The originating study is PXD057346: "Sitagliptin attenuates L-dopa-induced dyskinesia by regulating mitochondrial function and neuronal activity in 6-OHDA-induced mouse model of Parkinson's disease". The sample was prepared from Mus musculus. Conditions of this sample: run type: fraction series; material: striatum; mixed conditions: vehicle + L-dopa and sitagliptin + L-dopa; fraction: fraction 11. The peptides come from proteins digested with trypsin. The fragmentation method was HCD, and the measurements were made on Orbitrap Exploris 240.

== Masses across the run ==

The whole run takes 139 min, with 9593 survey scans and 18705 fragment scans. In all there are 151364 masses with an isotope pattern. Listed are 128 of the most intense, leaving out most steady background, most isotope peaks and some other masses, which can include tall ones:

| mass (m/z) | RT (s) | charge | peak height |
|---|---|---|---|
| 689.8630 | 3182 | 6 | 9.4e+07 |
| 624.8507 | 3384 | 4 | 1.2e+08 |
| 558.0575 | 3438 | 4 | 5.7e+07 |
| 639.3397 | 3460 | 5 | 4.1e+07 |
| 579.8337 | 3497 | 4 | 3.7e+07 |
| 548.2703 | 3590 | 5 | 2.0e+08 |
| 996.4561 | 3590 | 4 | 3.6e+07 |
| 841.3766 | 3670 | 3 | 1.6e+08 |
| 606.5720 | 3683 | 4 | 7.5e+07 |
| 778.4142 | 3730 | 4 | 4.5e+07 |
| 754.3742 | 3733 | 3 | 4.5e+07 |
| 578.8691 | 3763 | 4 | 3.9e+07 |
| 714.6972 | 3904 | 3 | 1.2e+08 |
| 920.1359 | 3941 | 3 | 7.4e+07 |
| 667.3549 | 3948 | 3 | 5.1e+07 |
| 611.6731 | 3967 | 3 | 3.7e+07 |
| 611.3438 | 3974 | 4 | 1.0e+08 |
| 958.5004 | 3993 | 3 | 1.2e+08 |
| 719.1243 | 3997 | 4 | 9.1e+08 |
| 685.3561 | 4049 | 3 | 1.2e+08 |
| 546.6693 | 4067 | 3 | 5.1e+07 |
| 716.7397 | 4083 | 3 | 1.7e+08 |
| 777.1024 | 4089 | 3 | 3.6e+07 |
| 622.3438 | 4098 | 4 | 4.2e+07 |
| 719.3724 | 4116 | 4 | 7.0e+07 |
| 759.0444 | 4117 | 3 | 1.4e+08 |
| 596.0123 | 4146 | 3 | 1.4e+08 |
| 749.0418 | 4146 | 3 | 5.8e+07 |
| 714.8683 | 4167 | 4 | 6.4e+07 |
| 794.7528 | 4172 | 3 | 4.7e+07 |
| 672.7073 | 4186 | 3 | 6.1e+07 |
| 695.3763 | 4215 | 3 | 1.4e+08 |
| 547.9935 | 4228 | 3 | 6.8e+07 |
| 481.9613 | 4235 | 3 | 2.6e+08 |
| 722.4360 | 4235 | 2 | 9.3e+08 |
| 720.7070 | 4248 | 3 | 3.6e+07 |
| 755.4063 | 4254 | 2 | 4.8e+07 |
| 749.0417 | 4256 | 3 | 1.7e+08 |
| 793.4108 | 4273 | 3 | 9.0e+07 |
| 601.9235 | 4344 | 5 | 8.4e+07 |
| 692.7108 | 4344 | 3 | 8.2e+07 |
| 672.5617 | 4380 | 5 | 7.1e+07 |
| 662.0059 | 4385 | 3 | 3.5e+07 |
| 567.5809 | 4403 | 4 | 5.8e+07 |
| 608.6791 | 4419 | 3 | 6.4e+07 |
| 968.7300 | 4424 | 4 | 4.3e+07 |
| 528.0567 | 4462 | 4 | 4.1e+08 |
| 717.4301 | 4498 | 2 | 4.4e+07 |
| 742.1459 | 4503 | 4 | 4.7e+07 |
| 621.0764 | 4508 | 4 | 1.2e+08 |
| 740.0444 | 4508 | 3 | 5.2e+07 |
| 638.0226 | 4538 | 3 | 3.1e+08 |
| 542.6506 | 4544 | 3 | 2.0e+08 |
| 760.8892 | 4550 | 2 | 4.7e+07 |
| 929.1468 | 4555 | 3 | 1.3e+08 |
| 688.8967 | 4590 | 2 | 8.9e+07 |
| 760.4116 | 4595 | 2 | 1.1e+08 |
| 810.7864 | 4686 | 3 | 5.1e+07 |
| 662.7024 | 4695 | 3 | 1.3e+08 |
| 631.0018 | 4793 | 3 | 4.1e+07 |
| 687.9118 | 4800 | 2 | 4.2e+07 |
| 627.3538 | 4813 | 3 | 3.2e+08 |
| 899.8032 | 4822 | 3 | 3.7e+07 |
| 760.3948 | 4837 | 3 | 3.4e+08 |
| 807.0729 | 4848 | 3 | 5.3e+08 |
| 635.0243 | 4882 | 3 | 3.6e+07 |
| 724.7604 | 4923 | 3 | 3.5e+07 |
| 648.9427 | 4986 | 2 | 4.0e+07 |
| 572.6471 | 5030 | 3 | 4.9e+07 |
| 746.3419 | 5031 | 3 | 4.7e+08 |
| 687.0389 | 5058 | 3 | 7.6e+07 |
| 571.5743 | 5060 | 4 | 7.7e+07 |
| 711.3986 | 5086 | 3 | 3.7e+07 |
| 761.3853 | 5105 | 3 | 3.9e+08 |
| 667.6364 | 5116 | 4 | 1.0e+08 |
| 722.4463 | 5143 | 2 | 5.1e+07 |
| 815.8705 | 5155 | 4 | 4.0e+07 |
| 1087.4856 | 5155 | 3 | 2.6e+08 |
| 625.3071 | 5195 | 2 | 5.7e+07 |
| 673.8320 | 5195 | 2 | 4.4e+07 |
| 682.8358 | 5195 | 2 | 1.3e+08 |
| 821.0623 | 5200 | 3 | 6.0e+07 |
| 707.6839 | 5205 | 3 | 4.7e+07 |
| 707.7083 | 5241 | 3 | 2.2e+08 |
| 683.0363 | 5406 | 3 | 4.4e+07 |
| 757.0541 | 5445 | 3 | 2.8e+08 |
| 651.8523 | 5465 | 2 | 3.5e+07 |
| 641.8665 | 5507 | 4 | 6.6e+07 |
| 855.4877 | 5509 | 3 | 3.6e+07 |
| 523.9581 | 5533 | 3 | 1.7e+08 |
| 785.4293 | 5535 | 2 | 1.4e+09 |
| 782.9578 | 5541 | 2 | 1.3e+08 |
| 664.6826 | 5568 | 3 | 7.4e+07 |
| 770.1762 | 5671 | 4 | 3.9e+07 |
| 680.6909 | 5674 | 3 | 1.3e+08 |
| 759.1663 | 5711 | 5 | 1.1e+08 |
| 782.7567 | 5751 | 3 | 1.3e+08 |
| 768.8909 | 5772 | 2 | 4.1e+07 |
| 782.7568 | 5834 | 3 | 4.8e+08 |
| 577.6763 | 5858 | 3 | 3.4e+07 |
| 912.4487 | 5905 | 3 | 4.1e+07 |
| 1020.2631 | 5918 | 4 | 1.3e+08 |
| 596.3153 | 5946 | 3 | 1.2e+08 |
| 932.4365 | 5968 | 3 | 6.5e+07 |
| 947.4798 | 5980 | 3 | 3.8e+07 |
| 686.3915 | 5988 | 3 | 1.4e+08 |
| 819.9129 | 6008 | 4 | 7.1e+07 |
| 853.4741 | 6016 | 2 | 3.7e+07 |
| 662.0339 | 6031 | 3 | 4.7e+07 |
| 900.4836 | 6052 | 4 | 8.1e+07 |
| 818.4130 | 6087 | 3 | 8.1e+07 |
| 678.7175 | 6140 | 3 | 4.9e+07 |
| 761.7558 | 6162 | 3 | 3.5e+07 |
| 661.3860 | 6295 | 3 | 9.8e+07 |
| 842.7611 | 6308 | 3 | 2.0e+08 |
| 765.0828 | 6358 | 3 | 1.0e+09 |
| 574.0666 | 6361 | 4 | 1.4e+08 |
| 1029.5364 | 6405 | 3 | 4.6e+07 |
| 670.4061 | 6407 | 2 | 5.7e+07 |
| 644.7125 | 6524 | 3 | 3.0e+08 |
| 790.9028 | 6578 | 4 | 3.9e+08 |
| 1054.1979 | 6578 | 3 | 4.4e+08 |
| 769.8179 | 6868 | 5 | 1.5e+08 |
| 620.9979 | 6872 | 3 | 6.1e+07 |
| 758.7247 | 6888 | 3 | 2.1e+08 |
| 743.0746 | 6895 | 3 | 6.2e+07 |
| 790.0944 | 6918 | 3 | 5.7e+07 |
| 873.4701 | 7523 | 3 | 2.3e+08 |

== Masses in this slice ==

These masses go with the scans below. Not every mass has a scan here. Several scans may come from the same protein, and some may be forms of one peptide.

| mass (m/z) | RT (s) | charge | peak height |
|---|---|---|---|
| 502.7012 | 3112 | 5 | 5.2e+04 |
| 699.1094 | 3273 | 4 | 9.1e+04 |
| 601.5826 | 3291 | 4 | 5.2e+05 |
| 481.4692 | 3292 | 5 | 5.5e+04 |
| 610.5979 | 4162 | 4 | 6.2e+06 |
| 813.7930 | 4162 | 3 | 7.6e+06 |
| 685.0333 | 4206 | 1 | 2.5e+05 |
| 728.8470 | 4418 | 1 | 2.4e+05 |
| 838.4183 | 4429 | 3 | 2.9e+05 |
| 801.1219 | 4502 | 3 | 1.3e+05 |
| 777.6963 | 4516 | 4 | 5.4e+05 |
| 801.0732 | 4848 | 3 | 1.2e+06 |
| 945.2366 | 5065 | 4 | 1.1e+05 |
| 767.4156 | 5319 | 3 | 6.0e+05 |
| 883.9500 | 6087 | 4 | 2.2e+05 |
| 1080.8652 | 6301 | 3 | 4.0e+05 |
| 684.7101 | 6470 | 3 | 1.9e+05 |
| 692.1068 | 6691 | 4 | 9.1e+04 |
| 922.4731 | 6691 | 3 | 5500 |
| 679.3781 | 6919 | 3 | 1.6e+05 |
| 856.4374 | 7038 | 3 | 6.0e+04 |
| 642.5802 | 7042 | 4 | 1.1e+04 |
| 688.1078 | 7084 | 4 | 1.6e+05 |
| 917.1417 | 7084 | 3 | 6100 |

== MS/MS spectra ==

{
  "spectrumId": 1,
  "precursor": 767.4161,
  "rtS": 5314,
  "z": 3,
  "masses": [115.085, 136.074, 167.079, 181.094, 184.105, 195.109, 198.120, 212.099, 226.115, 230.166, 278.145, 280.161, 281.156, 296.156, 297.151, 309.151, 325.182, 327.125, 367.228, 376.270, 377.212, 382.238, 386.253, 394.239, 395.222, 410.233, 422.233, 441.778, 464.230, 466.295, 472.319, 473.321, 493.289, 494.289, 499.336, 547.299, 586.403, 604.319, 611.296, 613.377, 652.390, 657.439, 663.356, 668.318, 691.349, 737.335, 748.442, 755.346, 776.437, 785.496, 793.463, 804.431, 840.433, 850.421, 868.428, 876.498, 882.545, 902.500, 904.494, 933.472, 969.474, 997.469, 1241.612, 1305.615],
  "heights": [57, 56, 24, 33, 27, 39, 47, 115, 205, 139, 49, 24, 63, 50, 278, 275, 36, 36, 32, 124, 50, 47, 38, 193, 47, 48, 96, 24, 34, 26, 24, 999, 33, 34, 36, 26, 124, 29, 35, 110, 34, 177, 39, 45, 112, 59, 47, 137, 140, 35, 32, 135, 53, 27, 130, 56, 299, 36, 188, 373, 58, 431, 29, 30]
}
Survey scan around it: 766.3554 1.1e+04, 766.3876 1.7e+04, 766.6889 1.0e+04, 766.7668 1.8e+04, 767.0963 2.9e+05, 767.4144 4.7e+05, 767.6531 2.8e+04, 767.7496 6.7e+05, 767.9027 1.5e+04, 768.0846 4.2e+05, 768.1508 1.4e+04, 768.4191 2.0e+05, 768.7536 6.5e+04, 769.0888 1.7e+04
Annotated peaks:
int. PN-CO 184.105
int. PP 195.109
int. PQ-CO 198.120
int. PN 212.099
int. PQ 226.115
tag ion 230.166
int. PQA 297.151
int. PPN 309.151
int. PNI 325.182
y1 376.270
int. IPQA 410.233
int. PPNI 422.233
y6²⁺ 441.778
b2 464.230
y2 473.321
b3-CH4SO 547.299
y3 586.403
b4-CH4SO 604.319
b3 611.296
y10²⁺ 652.390
y4 657.439
b4 668.318
b5-CH4SO 691.349
b5-H2O 737.335
b5 755.346
y5 785.496
b6-CH4SO 804.431
a6 840.433
b6-H2O 850.421
b6 868.428
y6 882.545
b7-CH4SO 933.472
a7 969.474
b7 997.469
b10-CH4SO 1241.612
b10 1305.615
Potential peptides: {"(+229.16)-SM(+15.99)FGSLEPPNIPQALPK(+229.16)": "almost certain, 99%"}

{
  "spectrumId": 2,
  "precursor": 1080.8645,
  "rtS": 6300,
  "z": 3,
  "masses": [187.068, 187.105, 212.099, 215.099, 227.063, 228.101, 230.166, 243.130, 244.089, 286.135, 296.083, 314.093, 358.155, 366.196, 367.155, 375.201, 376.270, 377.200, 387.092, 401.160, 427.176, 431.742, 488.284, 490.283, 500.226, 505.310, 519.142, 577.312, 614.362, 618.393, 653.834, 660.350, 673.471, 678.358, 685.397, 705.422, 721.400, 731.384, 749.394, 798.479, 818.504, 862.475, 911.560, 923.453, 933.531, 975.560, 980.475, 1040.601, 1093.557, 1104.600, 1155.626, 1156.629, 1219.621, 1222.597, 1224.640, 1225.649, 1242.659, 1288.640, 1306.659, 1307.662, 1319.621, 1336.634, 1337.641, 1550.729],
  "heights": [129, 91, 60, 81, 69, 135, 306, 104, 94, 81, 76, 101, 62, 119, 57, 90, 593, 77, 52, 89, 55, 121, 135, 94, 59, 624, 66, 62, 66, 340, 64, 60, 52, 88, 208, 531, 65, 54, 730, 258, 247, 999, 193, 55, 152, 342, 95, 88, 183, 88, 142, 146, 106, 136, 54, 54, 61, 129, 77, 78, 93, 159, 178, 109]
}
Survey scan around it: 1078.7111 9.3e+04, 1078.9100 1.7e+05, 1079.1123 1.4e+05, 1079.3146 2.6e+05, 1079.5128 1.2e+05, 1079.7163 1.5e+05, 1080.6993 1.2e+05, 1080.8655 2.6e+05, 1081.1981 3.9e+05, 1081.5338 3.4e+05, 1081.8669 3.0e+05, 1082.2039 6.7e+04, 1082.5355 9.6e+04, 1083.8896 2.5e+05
Annotated peaks:
int. GE 187.068
int. SV 187.105
int. VD 215.099
tag ion 230.166
int. LE 243.130
int. NE 244.089
int. VGE 286.135
int. LED 358.155
y1 376.270
b1 377.200
int. GEVD 401.160
y2-NH3 488.284
b2 490.283
y2 505.310
int. NEC(+57.02)D 519.142
b3 577.312
b4-CH4SO 614.362
y3 618.393
b4-H2O 660.350
b4 678.358
b5-CH4SO 685.397
y4 705.422
a5 721.400
b5-H2O 731.384
b5 749.394
b6-CH4SO 798.479
y5 818.504
b6 862.475
b7-CH4SO 911.560
y6 933.531
b7 975.560
b8-CH4SO 1040.601
y7 1093.557
b8 1104.600
b9-CH4SO 1155.626
b9-CH4SO 13C 1156.629
b9 1219.621
y8 1222.597
b10-CH4SO 1242.659
b10-H2O 1288.640
b10 1306.659
b10 13C 1307.662
y9-NH3 1319.621
y9 1336.634
y9 13C 1337.641
y11 1550.729
Potential peptides: {"(+229.16)-M(+15.99)ISTALLEDSVGEVDVNEC(+57.02)DLSIEK(+229.16)": "almost certain, 99%"}

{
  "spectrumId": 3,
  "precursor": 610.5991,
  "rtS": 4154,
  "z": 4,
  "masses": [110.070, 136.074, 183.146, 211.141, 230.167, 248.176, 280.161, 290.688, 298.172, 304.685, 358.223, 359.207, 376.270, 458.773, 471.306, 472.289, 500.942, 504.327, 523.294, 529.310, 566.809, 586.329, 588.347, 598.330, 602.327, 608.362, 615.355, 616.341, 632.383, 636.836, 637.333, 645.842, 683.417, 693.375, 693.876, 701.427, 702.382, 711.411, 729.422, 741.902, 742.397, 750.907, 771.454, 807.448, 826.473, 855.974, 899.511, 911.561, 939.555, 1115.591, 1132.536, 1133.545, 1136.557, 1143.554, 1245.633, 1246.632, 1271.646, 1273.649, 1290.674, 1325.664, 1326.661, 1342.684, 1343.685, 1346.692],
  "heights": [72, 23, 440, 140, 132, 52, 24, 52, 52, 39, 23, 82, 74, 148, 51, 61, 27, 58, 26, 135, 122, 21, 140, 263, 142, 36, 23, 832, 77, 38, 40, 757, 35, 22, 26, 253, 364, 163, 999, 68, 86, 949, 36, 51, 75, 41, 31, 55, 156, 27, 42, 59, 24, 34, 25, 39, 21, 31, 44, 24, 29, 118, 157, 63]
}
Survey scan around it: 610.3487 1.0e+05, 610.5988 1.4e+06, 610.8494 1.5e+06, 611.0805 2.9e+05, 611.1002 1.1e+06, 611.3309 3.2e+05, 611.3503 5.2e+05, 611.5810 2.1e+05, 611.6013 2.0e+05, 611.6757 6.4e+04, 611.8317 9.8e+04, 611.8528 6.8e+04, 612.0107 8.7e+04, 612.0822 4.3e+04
Annotated peaks:
int. LP-CO 183.146
int. LP 211.141
tag ion 230.167
int. SLP-H2O 280.161
int. SLP 298.172
b1 359.207
y1 376.270
y5²⁺ 458.773
b2 472.289
y11³⁺ 500.942
y2 504.327
y6²⁺ 523.294
b3 529.310
y7²⁺ 566.809
a4 588.347
b4-H2O 598.330
y8²⁺ 602.327
y3-NH3 615.355
b4 616.341
y3 632.383
y9-H2O²⁺ 636.836
y9-NH3²⁺ 637.333
y9²⁺ 645.842
y10-H2O²⁺ 693.375
y10-NH3²⁺ 693.876
a5 701.427
y10²⁺ 702.382
b5-H2O 711.411
b5 729.422
y11-H2O²⁺ 741.902
y11-NH3²⁺ 742.397
y11²⁺ 750.907
y4-NH3 771.454
y12²⁺ 807.448
b6 826.473
y13²⁺ 855.974
y5-NH3 899.511
a7 911.561
b7 939.555
y7-NH3 1115.591
y9-NH3 1273.649
y9 1290.674
Potential peptides: {"(+229.16)-ELGSLPLPLSASEQRQQK(+229.16)": "almost certain, 99%"}

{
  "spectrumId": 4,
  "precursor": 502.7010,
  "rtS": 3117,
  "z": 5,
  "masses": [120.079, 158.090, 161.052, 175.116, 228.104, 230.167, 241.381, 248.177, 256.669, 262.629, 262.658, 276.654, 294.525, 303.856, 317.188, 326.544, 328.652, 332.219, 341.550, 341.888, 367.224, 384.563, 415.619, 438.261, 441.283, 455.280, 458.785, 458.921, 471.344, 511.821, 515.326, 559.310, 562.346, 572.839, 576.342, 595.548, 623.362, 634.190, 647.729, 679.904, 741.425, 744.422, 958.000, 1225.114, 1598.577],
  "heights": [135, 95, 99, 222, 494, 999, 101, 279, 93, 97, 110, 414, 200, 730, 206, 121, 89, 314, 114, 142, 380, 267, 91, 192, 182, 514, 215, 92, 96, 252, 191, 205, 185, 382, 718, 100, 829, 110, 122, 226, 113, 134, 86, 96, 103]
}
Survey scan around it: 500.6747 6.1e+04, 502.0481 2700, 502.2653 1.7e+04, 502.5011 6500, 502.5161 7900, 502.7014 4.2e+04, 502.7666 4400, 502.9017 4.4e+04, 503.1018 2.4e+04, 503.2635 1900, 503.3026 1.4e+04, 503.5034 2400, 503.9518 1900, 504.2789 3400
Annotated peaks:
y1-NH3 158.090
y1 175.116
tag ion 230.167
b3²⁺ 276.654
b4³⁺ 303.856
y3 317.188
b5³⁺ 341.550
b5³⁺ 13C 341.888
b1 367.224
b6³⁺ 384.563
b2 438.261
b4²⁺ 455.280
y6²⁺ 458.785
int. K(+229.16)L 471.344
b5²⁺ 511.821
y7²⁺ 515.326
y5 559.310
y8²⁺ 572.839
b6²⁺ 576.342
y9²⁺ 623.362
y10²⁺ 679.904
y11²⁺ 744.422
Potential peptides: {"(+229.16)-HANK(+229.16)LEITDIK(+229.16)LEAAR": "almost certain, 99%"}

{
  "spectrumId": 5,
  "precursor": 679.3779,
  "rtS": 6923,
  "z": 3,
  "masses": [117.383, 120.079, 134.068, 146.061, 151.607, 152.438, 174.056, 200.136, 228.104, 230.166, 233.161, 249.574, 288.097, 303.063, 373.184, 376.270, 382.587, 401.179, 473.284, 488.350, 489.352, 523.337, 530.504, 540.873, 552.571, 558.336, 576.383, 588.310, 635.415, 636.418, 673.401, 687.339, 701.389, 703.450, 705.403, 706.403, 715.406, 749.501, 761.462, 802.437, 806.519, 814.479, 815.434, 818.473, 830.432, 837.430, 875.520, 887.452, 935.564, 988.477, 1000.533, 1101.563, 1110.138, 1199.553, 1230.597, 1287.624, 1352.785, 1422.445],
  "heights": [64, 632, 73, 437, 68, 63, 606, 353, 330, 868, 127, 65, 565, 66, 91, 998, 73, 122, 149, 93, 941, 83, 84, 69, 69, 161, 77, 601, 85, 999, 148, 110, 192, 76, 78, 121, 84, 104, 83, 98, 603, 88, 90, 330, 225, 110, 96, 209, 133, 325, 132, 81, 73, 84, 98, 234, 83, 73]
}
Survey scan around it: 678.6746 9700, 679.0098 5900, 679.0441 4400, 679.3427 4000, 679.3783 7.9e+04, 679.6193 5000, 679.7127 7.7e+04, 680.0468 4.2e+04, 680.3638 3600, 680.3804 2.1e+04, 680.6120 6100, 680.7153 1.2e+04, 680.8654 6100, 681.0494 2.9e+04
Annotated peaks:
immonium F 120.079
a1 146.061
b1 174.056
tag ion 230.166
b2 288.097
a3 373.184
y1 376.270
b3 401.179
int. DK(+229.16) 473.284
y2 489.352
int. DDK(+229.16) 588.310
y3 636.418
int. IDDK(+229.16) 701.389
y8²⁺ 703.450
int. DK(+229.16)LE 715.406
y4 749.501
y5 806.519
y10²⁺ 818.473
y6 935.564
b6 988.477
b7 1101.563
b8 1230.597
b9 1287.624
Potential peptides: {"(+42.01)-MNIDDK(+229.16)LEGLFLK(+229.16)": "almost certain, 99%"}

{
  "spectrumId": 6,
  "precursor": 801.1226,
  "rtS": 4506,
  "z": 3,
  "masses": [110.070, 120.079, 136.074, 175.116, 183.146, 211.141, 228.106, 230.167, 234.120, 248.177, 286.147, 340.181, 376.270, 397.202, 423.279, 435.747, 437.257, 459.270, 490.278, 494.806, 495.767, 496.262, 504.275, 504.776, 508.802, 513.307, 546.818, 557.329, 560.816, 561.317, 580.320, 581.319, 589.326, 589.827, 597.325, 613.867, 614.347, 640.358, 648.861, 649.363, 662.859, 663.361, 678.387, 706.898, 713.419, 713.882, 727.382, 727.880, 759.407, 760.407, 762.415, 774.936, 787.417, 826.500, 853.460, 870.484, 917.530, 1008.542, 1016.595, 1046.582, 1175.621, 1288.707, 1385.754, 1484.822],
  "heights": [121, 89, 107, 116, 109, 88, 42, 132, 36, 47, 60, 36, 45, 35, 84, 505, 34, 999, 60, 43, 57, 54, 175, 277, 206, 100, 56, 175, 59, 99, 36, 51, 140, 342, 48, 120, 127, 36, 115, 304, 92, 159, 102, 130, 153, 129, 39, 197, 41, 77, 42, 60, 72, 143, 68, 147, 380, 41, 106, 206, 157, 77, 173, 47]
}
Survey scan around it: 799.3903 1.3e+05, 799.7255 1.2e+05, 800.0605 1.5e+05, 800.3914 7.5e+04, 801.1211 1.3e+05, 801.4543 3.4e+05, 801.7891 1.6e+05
Annotated peaks:
immonium Y 136.074
y1 175.116
int. PL-CO 183.146
int. PL 211.141
tag ion 230.167
y2-NH3 286.147
int. PLE 340.181
int. PLEG 397.202
b4²⁺ 459.270
b5²⁺ 508.802
y4 513.307
b6²⁺ 557.329
y5-NH3 597.325
b7²⁺ 613.867
y5 614.347
b8²⁺ 678.387
b9²⁺ 706.898
y6 713.419
y7 826.500
b4 917.530
b5 1016.595
y9 1046.582
y10 1175.621
y11 1288.707
y12 1385.754
y13 1484.822
Potential peptides: {"(+229.16)-K(+229.16)NTDVPLEGYLVTPIQR": "almost certain, 99%"}

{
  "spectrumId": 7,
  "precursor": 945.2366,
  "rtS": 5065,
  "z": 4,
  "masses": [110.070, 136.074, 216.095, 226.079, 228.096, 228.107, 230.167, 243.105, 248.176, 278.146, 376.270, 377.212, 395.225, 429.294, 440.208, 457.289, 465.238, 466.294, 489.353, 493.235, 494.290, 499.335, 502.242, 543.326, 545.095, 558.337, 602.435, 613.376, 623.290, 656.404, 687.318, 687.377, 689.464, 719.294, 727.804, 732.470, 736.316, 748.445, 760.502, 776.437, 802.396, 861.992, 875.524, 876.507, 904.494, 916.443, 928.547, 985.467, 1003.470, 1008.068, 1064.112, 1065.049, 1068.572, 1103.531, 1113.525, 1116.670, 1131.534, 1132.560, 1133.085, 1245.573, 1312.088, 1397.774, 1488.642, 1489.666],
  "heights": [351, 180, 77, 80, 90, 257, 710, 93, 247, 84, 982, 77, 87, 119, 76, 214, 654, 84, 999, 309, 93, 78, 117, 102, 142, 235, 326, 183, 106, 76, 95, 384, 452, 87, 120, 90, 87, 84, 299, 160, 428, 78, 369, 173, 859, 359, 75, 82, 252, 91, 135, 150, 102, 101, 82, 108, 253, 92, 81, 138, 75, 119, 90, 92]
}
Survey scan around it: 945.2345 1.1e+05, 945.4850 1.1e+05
Annotated peaks:
int. SQ 216.095
tag ion 230.167
int. QN 243.105
y1 376.270
a2 429.294
b2 457.289
y2 489.353
b3 558.337
y3 602.435
b4 687.377
y4 689.464
y5 760.502
b5 802.396
y6 875.524
b6 916.443
y7-H2O 928.547
b7-H2O 985.467
b7 1003.470
b15²⁺ 1065.049
a8 1103.531
b8-H2O 1113.525
y9 1116.670
b8 1131.534
b9 1245.573
b11 1488.642
Potential peptides: {"(+229.16)-NLTEDNSQNQDVIAK(+229.16)M(+15.99)EEQGLADASLLK(+229.16)": "almost certain, 99%"}

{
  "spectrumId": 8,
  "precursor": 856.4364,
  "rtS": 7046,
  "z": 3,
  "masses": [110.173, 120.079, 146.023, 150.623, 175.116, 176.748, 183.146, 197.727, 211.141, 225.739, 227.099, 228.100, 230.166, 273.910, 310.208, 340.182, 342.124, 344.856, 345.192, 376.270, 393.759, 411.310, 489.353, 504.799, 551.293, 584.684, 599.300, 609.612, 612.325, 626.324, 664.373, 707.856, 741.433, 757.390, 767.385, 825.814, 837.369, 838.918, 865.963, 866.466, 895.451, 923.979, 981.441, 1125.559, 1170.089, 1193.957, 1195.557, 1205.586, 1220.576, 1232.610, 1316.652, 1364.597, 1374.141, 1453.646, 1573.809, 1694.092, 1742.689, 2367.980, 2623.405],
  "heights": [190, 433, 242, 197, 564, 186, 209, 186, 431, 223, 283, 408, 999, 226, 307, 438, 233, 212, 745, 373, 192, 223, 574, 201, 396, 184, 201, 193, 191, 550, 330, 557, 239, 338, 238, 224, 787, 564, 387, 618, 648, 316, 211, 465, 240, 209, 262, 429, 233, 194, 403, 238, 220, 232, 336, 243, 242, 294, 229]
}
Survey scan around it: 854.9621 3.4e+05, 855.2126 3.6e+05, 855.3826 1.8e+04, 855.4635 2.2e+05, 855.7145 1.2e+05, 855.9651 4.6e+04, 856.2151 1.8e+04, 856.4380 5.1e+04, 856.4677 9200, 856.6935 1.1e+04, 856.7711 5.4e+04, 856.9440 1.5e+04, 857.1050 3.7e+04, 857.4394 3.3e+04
Annotated peaks:
y1 175.116
tag ion 230.166
b1 345.192
b7²⁺ 626.324
b8²⁺ 707.856
b9²⁺ 757.390
b5 837.369
b10²⁺ 838.918
y12²⁺ 865.963
y12²⁺ 13C 866.466
b11²⁺ 895.451
y10 1316.652
Potential peptides: {"(+229.16)-DVYDDGK(+229.16)YVYLVMELMR": "highly likely, 90%"}

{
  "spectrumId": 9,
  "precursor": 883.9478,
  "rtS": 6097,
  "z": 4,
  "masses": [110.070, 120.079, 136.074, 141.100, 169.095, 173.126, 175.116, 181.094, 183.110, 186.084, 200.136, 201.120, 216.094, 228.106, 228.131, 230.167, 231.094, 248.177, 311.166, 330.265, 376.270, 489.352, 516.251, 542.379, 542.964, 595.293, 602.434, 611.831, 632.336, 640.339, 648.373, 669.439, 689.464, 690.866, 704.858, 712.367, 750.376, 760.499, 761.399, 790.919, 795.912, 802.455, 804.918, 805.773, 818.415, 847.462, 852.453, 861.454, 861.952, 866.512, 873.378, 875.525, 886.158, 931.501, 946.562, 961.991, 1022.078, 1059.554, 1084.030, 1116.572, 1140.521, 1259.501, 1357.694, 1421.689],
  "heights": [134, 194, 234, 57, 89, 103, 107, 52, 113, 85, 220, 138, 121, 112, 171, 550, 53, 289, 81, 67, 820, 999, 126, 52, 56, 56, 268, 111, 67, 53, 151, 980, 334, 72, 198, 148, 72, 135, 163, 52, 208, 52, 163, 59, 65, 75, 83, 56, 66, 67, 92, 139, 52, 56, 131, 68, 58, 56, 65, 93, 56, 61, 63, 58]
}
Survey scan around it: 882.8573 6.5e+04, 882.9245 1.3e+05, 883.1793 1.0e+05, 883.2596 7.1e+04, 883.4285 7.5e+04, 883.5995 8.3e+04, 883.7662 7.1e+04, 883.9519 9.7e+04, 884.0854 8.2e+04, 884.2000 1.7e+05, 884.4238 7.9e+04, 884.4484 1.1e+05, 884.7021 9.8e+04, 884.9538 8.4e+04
Compared with scan 7, this peptide measures about 245.16 Da lighter. Shared peaks include scan 7's y1, y2, y3, y4, y5 and y6.
Annotated peaks:
a2 200.136
b2 228.131
tag ion 230.167
b3-H2O 311.166
y1 376.270
y2 489.352
int. IAK(+229.16) 542.379
y3 602.434
y4 689.464
y5 760.499
y6 875.525
y7 946.562
b11 1259.501
Potential peptides: {"NLTEDNSQNQDVIAK(+229.16)MEEQGLADASLLK(+229.16)": "highly likely, 90%"}

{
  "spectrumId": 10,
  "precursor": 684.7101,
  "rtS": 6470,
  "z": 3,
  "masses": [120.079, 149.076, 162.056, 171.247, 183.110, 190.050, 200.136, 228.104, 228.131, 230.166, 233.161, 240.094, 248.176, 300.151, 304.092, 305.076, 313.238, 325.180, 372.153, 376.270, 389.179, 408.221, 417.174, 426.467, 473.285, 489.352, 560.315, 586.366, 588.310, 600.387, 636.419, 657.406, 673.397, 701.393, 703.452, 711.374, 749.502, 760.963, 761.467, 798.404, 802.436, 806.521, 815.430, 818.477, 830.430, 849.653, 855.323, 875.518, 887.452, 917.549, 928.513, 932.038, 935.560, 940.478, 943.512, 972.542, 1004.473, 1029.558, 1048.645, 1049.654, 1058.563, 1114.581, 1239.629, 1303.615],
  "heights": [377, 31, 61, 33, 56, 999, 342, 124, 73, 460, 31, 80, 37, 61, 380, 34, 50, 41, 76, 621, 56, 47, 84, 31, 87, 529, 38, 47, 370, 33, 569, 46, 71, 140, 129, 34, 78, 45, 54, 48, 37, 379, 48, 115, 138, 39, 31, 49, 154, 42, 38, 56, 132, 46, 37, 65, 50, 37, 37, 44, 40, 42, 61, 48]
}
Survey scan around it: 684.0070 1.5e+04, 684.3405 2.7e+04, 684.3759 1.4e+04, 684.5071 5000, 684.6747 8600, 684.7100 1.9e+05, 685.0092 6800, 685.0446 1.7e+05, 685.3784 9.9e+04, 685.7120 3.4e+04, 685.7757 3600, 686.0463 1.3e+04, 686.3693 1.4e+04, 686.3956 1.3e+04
Against scan 5, this peptide measures about 16.00 Da heavier. Shared peaks include that scan's y1, y2, y3, y4, y5, y6, y8²⁺ and y10²⁺. Shifted by that mass: that scan's b1 to 190.050, b2 to 304.092, b3 to 417.174, b6 to 1004.473, b9 to 1303.615.
Annotated peaks:
immonium F 120.079
a1 162.056
b1 190.050
int. NI-CO 200.136
int. NI 228.131
tag ion 230.166
b2-CH4SO 240.094
int. LEG 300.151
b2 304.092
y1 376.270
a3 389.179
b3 417.174
int. DK(+229.16) 473.285
y2 489.352
int. DK(+229.16)L 586.366
int. DDK(+229.16) 588.310
int. K(+229.16)LE 600.387
y3 636.419
int. K(+229.16)LEG 657.406
int. IDDK(+229.16) 701.393
y8²⁺ 703.452
y4 749.502
y9²⁺ 760.963
y9²⁺ 13C 761.467
y5 806.521
y10²⁺ 818.477
y6-H2O 917.549
y12²⁺ 932.038
y6 935.560
b6-CH4SO 940.478
b6 1004.473
y7 1048.645
y7 13C 1049.654
b9-CH4SO 1239.629
b9 1303.615
Potential peptides: {"(+42.01)-M(+15.99)NIDDK(+229.16)LEGLFLK(+229.16)": "almost certain, 99%"}

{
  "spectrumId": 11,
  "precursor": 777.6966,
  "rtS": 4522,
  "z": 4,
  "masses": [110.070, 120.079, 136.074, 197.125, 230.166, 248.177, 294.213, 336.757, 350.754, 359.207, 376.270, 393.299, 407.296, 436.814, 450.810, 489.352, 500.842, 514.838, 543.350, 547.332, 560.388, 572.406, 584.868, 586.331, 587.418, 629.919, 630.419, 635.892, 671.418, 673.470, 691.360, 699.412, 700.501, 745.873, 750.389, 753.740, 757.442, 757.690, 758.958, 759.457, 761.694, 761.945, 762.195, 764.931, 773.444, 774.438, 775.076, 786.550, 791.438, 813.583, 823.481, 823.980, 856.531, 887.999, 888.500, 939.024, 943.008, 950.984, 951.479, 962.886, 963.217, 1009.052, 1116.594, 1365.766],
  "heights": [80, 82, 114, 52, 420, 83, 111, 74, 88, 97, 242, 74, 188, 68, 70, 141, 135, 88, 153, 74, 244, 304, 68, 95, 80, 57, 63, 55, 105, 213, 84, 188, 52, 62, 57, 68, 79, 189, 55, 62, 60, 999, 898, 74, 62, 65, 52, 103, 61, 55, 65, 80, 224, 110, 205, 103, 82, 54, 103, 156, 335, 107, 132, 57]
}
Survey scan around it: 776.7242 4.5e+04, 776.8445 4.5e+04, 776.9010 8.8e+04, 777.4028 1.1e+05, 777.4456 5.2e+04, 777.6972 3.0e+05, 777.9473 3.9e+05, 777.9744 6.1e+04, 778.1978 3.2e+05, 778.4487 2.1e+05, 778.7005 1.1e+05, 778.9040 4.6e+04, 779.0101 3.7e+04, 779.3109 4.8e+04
Annotated peaks:
tag ion 230.166
b1²⁺ 294.213
b2²⁺ 350.754
y1 376.270
b3²⁺ 407.296
b4²⁺ 450.810
y2 489.352
b5²⁺ 514.838
b6²⁺ 543.350
y3 560.388
y6²⁺ 572.406
b1 587.418
y7²⁺ 629.919
y7²⁺ 13C 630.419
y4 673.470
b2 700.501
y9²⁺ 758.958
y9²⁺ 13C 759.457
p-CH4SO⁴⁺ 761.694
p-NH3⁴⁺ 773.444
y5 786.550
b3 813.583
y10²⁺ 823.481
y10²⁺ 13C 823.980
y11²⁺ 887.999
y11²⁺ 13C 888.500
Potential peptides: {"(+229.16)-K(+229.16)LLSQGM(+15.99)TEEEEDK(+229.16)LLALK(+229.16)": "almost certain, 99%"}

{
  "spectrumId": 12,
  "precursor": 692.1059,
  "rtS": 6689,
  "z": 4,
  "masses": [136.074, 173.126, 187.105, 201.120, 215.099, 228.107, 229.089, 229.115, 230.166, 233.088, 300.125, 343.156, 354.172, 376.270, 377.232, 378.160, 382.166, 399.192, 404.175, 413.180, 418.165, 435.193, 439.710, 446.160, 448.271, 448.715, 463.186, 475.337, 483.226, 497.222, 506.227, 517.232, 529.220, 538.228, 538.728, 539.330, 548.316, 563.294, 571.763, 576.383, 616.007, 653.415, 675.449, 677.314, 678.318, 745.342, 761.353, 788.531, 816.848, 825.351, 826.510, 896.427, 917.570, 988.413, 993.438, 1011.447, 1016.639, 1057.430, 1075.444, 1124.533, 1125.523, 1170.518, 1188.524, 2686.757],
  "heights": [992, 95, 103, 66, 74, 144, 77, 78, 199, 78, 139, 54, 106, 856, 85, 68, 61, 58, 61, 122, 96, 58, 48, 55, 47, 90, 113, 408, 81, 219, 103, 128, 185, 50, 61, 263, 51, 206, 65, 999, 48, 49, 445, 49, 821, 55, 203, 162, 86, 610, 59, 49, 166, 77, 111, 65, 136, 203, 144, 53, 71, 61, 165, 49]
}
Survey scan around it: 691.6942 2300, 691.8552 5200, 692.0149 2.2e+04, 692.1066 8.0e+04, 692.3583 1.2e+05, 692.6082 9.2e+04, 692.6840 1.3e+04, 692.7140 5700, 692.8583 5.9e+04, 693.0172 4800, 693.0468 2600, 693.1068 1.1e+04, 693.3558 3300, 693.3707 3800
Annotated peaks:
immonium Y 136.074
int. SL-CO 173.126
int. SL 201.120
int. GGN 229.089
int. VE 229.115
tag ion 230.166
int. GGNA 300.125
y1 376.270
b1 377.232
b2 448.271
y2 475.337
b3 563.294
y3 576.383
y4 675.449
b4 678.318
b5-CH4SO 761.353
y5 788.531
b5 825.351
y6 917.570
b6 988.413
b7-CH4SO 1011.447
y7 1016.639
b7-H2O 1057.430
b7 1075.444
b8-CH4SO 1124.533
b8-H2O 1170.518
b8 1188.524
Potential peptides: {"(+229.16)-FADDM(+15.99)YSLYGGNAVVELVTVK(+229.16)": "almost certain, 99%"}

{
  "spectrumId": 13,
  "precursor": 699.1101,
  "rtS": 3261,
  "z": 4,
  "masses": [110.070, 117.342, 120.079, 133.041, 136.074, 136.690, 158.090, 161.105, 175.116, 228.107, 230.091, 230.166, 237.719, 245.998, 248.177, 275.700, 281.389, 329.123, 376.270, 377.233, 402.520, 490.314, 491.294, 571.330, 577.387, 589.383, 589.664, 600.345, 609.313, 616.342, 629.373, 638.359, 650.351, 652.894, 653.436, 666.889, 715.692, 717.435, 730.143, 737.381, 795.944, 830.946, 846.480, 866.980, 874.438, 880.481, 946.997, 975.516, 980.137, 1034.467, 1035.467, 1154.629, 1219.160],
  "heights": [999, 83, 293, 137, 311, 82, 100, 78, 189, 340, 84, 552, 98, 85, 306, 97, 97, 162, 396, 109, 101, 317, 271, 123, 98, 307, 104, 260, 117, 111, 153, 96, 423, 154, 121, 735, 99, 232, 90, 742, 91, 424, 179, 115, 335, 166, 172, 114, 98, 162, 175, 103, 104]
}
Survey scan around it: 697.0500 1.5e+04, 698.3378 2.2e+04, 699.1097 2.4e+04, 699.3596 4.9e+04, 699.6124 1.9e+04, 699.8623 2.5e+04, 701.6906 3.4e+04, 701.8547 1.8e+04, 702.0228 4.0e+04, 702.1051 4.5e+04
Annotated peaks:
immonium H 110.070
immonium F 120.079
immonium C(cam) 133.041
immonium Y 136.074
y1-NH3 158.090
y1 175.116
tag ion 230.166
int. PAC(+57.02) 329.123
b1 377.233
b2 490.314
b3 589.383
int. EEK(+229.16) 616.342
y6 650.351
b7²⁺ 666.889
b4 717.435
y7 737.381
b10²⁺ 830.946
b5 846.480
y8 874.438
b11²⁺ 880.481
b6 975.516
y9 1034.467
y9 13C 1035.467
Potential peptides: {"(+229.16)-FLVQEEK(+229.16)PAC(+57.02)VC(+57.02)HSGYVGVR": "almost certain, 99%"}

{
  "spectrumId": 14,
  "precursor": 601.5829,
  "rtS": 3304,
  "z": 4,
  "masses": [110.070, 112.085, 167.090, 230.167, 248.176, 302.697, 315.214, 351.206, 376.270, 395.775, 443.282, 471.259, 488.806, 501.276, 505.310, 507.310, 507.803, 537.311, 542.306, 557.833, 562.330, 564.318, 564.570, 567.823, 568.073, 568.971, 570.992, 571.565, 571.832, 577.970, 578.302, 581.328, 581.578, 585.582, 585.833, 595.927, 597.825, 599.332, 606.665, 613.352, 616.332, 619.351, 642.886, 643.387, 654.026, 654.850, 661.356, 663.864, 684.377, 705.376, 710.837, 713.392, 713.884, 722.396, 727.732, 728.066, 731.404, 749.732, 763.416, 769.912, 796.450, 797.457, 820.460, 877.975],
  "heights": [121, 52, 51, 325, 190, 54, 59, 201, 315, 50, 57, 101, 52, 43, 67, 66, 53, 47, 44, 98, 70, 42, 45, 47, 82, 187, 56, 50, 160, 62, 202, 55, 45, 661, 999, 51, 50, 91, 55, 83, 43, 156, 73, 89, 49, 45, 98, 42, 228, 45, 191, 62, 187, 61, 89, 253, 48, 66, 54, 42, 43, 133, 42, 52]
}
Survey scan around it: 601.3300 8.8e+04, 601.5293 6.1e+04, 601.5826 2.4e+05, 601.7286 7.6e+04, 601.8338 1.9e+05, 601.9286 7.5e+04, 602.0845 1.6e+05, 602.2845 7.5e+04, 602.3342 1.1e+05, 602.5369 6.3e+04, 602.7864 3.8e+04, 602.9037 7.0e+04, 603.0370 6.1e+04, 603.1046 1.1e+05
Annotated peaks:
immonium R-NH3 112.085
tag ion 230.167
b4²⁺ 351.206
y1 376.270
y6²⁺ 501.276
y2 505.310
b7²⁺ 507.803
b8²⁺ 571.832
p-CH4SO⁴⁺ 585.582
p-CH4SO⁴⁺ 13C 585.833
b4-NH3 684.377
y4-H2O 713.392
y4 731.404
b5-NH3 797.457
Potential peptides: {"(+229.16)-SIRDLVTQM(+15.99)INREPEK(+229.16)": "almost certain, 99%"}

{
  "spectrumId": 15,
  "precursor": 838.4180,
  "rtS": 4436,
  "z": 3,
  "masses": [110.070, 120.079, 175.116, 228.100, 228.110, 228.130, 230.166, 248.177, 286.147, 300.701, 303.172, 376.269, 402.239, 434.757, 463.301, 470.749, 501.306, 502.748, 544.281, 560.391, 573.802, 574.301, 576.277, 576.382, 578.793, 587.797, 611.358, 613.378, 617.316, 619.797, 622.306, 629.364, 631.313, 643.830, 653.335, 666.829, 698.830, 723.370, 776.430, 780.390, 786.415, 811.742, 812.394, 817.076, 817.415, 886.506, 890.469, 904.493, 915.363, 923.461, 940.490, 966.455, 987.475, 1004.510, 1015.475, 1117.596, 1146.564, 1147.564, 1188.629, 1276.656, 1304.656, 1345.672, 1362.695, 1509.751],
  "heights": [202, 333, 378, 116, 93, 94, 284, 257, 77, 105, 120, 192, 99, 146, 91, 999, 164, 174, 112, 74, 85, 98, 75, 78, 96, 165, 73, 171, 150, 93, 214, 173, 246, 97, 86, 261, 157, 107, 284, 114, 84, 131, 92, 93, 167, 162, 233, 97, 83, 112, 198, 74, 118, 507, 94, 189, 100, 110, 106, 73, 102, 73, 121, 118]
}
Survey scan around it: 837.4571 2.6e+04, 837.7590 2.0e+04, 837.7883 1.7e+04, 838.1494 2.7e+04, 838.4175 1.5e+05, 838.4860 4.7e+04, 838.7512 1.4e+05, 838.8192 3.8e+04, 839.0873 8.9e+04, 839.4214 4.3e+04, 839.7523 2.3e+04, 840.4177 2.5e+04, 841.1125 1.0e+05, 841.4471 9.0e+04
Annotated peaks:
immonium F 120.079
y1 175.116
tag ion 230.166
y2-NH3 286.147
y2 303.172
y3 402.239
y4 501.306
b6²⁺ 502.748
b7²⁺ 576.277
b3-NH3 611.358
b8²⁺ 619.797
y5 629.364
b10²⁺ 698.830
y6 776.430
b12²⁺ 812.394
y7 890.469
b6-CH4SO 940.490
y8 1004.510
y9 1117.596
y10 1188.629
y12-NH3 1345.672
y12 1362.695
b11 1509.751
Potential peptides: {"(+229.16)-ERLM(+15.99)NDFSSALNNFQVVQR": "almost certain, 99%"}

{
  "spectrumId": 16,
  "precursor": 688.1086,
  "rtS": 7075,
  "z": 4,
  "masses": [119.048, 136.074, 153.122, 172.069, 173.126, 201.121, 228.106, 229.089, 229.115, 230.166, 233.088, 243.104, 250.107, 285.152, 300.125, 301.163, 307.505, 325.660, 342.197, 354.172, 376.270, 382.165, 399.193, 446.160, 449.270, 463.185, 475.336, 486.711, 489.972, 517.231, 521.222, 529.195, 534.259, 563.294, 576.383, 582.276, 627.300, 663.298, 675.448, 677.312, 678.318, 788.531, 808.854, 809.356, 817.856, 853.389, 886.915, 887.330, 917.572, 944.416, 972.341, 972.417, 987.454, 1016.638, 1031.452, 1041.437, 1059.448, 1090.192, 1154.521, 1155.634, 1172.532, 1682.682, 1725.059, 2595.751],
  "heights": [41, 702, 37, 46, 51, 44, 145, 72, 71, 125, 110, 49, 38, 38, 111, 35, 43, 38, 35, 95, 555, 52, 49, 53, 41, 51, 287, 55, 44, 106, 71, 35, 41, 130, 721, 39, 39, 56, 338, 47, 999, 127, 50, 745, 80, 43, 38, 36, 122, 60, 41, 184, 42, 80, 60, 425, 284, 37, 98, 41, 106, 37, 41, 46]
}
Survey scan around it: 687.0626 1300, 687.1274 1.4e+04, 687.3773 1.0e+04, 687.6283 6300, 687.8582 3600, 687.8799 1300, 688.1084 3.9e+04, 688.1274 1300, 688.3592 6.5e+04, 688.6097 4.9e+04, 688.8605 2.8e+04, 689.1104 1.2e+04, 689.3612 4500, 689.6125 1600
Relative to scan 12, this peptide measures about 15.99 Da lighter. The peaks in common include scan 12's b4, y1, y2, y3, y4, y5, y6 and y7. Moved by the same mass: that scan's b5 to 809.356, b6 to 972.417, b7 to 1059.448, b8 to 1172.532.
Annotated peaks:
immonium Y 136.074
int. GN 172.069
int. SL-CO 173.126
int. SL 201.121
int. GGN 229.089
int. VE 229.115
tag ion 230.166
int. GNA 243.104
int. NAV 285.152
int. GGNA 300.125
int. VEL 342.197
y1 376.270
y2 475.336
b3 563.294
y3 576.383
y4 675.448
b4 678.318
y5 788.531
b5 809.356
y6 917.572
b6 972.417
y7 1016.638
a7 1031.452
b7-H2O 1041.437
b7 1059.448
b8-H2O 1154.521
b8 1172.532
Potential peptides: {"(+229.16)-FADDMYSLYGGNAVVELVTVK(+229.16)": "almost certain, 99%"}

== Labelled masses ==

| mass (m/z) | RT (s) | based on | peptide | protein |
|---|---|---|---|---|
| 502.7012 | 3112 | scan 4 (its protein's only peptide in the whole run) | (+229.16)-HANK(+229.16)LEITDIK(+229.16)LEAAR | Cep83 (rests on one peptide) |
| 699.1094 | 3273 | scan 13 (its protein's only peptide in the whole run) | (+229.16)-FLVQEEK(+229.16)PAC(+57.02)VC(+57.02)HSGYVGVR | Tgfa (rests on one peptide) |
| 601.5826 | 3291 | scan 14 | (+229.16)-SIRDLVTQM(+15.99)INREPEK(+229.16) | Pik3r4 |
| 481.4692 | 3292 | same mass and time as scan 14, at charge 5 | (+229.16)-SIRDLVTQM(+15.99)INREPEK(+229.16) | Pik3r4 |
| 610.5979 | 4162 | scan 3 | (+229.16)-ELGSLPLPLSASEQRQQK(+229.16) | Stx12 |
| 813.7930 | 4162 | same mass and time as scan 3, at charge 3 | (+229.16)-ELGSLPLPLSASEQRQQK(+229.16) | Stx12 |
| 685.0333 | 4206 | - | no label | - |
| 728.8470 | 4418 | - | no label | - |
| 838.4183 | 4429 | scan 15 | (+229.16)-ERLM(+15.99)NDFSSALNNFQVVQR | Stx12 |
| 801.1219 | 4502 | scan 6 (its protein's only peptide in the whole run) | (+229.16)-K(+229.16)NTDVPLEGYLVTPIQR | Prex2 (rests on one peptide) |
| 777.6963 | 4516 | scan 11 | (+229.16)-K(+229.16)LLSQGM(+15.99)TEEEEDK(+229.16)LLALK(+229.16) | Pik3r4 |
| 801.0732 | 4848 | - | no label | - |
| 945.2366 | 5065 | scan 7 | (+229.16)-NLTEDNSQNQDVIAK(+229.16)M(+15.99)EEQGLADASLLK(+229.16) | Atxn10 |
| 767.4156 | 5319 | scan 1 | (+229.16)-SM(+15.99)FGSLEPPNIPQALPK(+229.16) | Pik3r4 |
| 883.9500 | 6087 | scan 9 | NLTEDNSQNQDVIAK(+229.16)MEEQGLADASLLK(+229.16) | Atxn10 |
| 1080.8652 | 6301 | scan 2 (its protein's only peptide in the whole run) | (+229.16)-M(+15.99)ISTALLEDSVGEVDVNEC(+57.02)DLSIEK(+229.16) | Camsap1 (rests on one peptide) |
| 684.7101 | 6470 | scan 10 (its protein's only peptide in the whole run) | (+42.01)-M(+15.99)NIDDK(+229.16)LEGLFLK(+229.16) | Znf148 (rests on one peptide) |
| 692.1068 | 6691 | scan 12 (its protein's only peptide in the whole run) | (+229.16)-FADDM(+15.99)YSLYGGNAVVELVTVK(+229.16) | Atp6ap2 (rests on one peptide) |
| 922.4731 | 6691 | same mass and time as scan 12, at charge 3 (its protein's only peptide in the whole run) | (+229.16)-FADDM(+15.99)YSLYGGNAVVELVTVK(+229.16) | Atp6ap2 (rests on one peptide) |
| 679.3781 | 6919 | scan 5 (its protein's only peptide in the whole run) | (+42.01)-MNIDDK(+229.16)LEGLFLK(+229.16) | Znf148 (rests on one peptide) |
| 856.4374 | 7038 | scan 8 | (+229.16)-DVYDDGK(+229.16)YVYLVMELMR | Rps6ka2 |
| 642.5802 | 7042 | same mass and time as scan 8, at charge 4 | (+229.16)-DVYDDGK(+229.16)YVYLVMELMR | Rps6ka2 |
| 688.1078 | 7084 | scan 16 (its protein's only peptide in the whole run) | (+229.16)-FADDMYSLYGGNAVVELVTVK(+229.16) | Atp6ap2 (rests on one peptide) |
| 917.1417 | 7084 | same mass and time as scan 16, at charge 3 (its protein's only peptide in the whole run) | (+229.16)-FADDMYSLYGGNAVVELVTVK(+229.16) | Atp6ap2 (rests on one peptide) |

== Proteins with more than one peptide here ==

- Scans 1, 11 and 14: 3 peptides of Phosphoinositide 3-kinase regulatory subunit 4 (Pik3r4, Q8VD65). These scans cover residues 285-300, 773-791 and 861-877 of its 1358 residues.
- Scans 3 and 15: 2 peptides of Syntaxin-12 (Stx12, Q9ER00). These scans cover residues 83-100 and 104-122 of its 274 residues.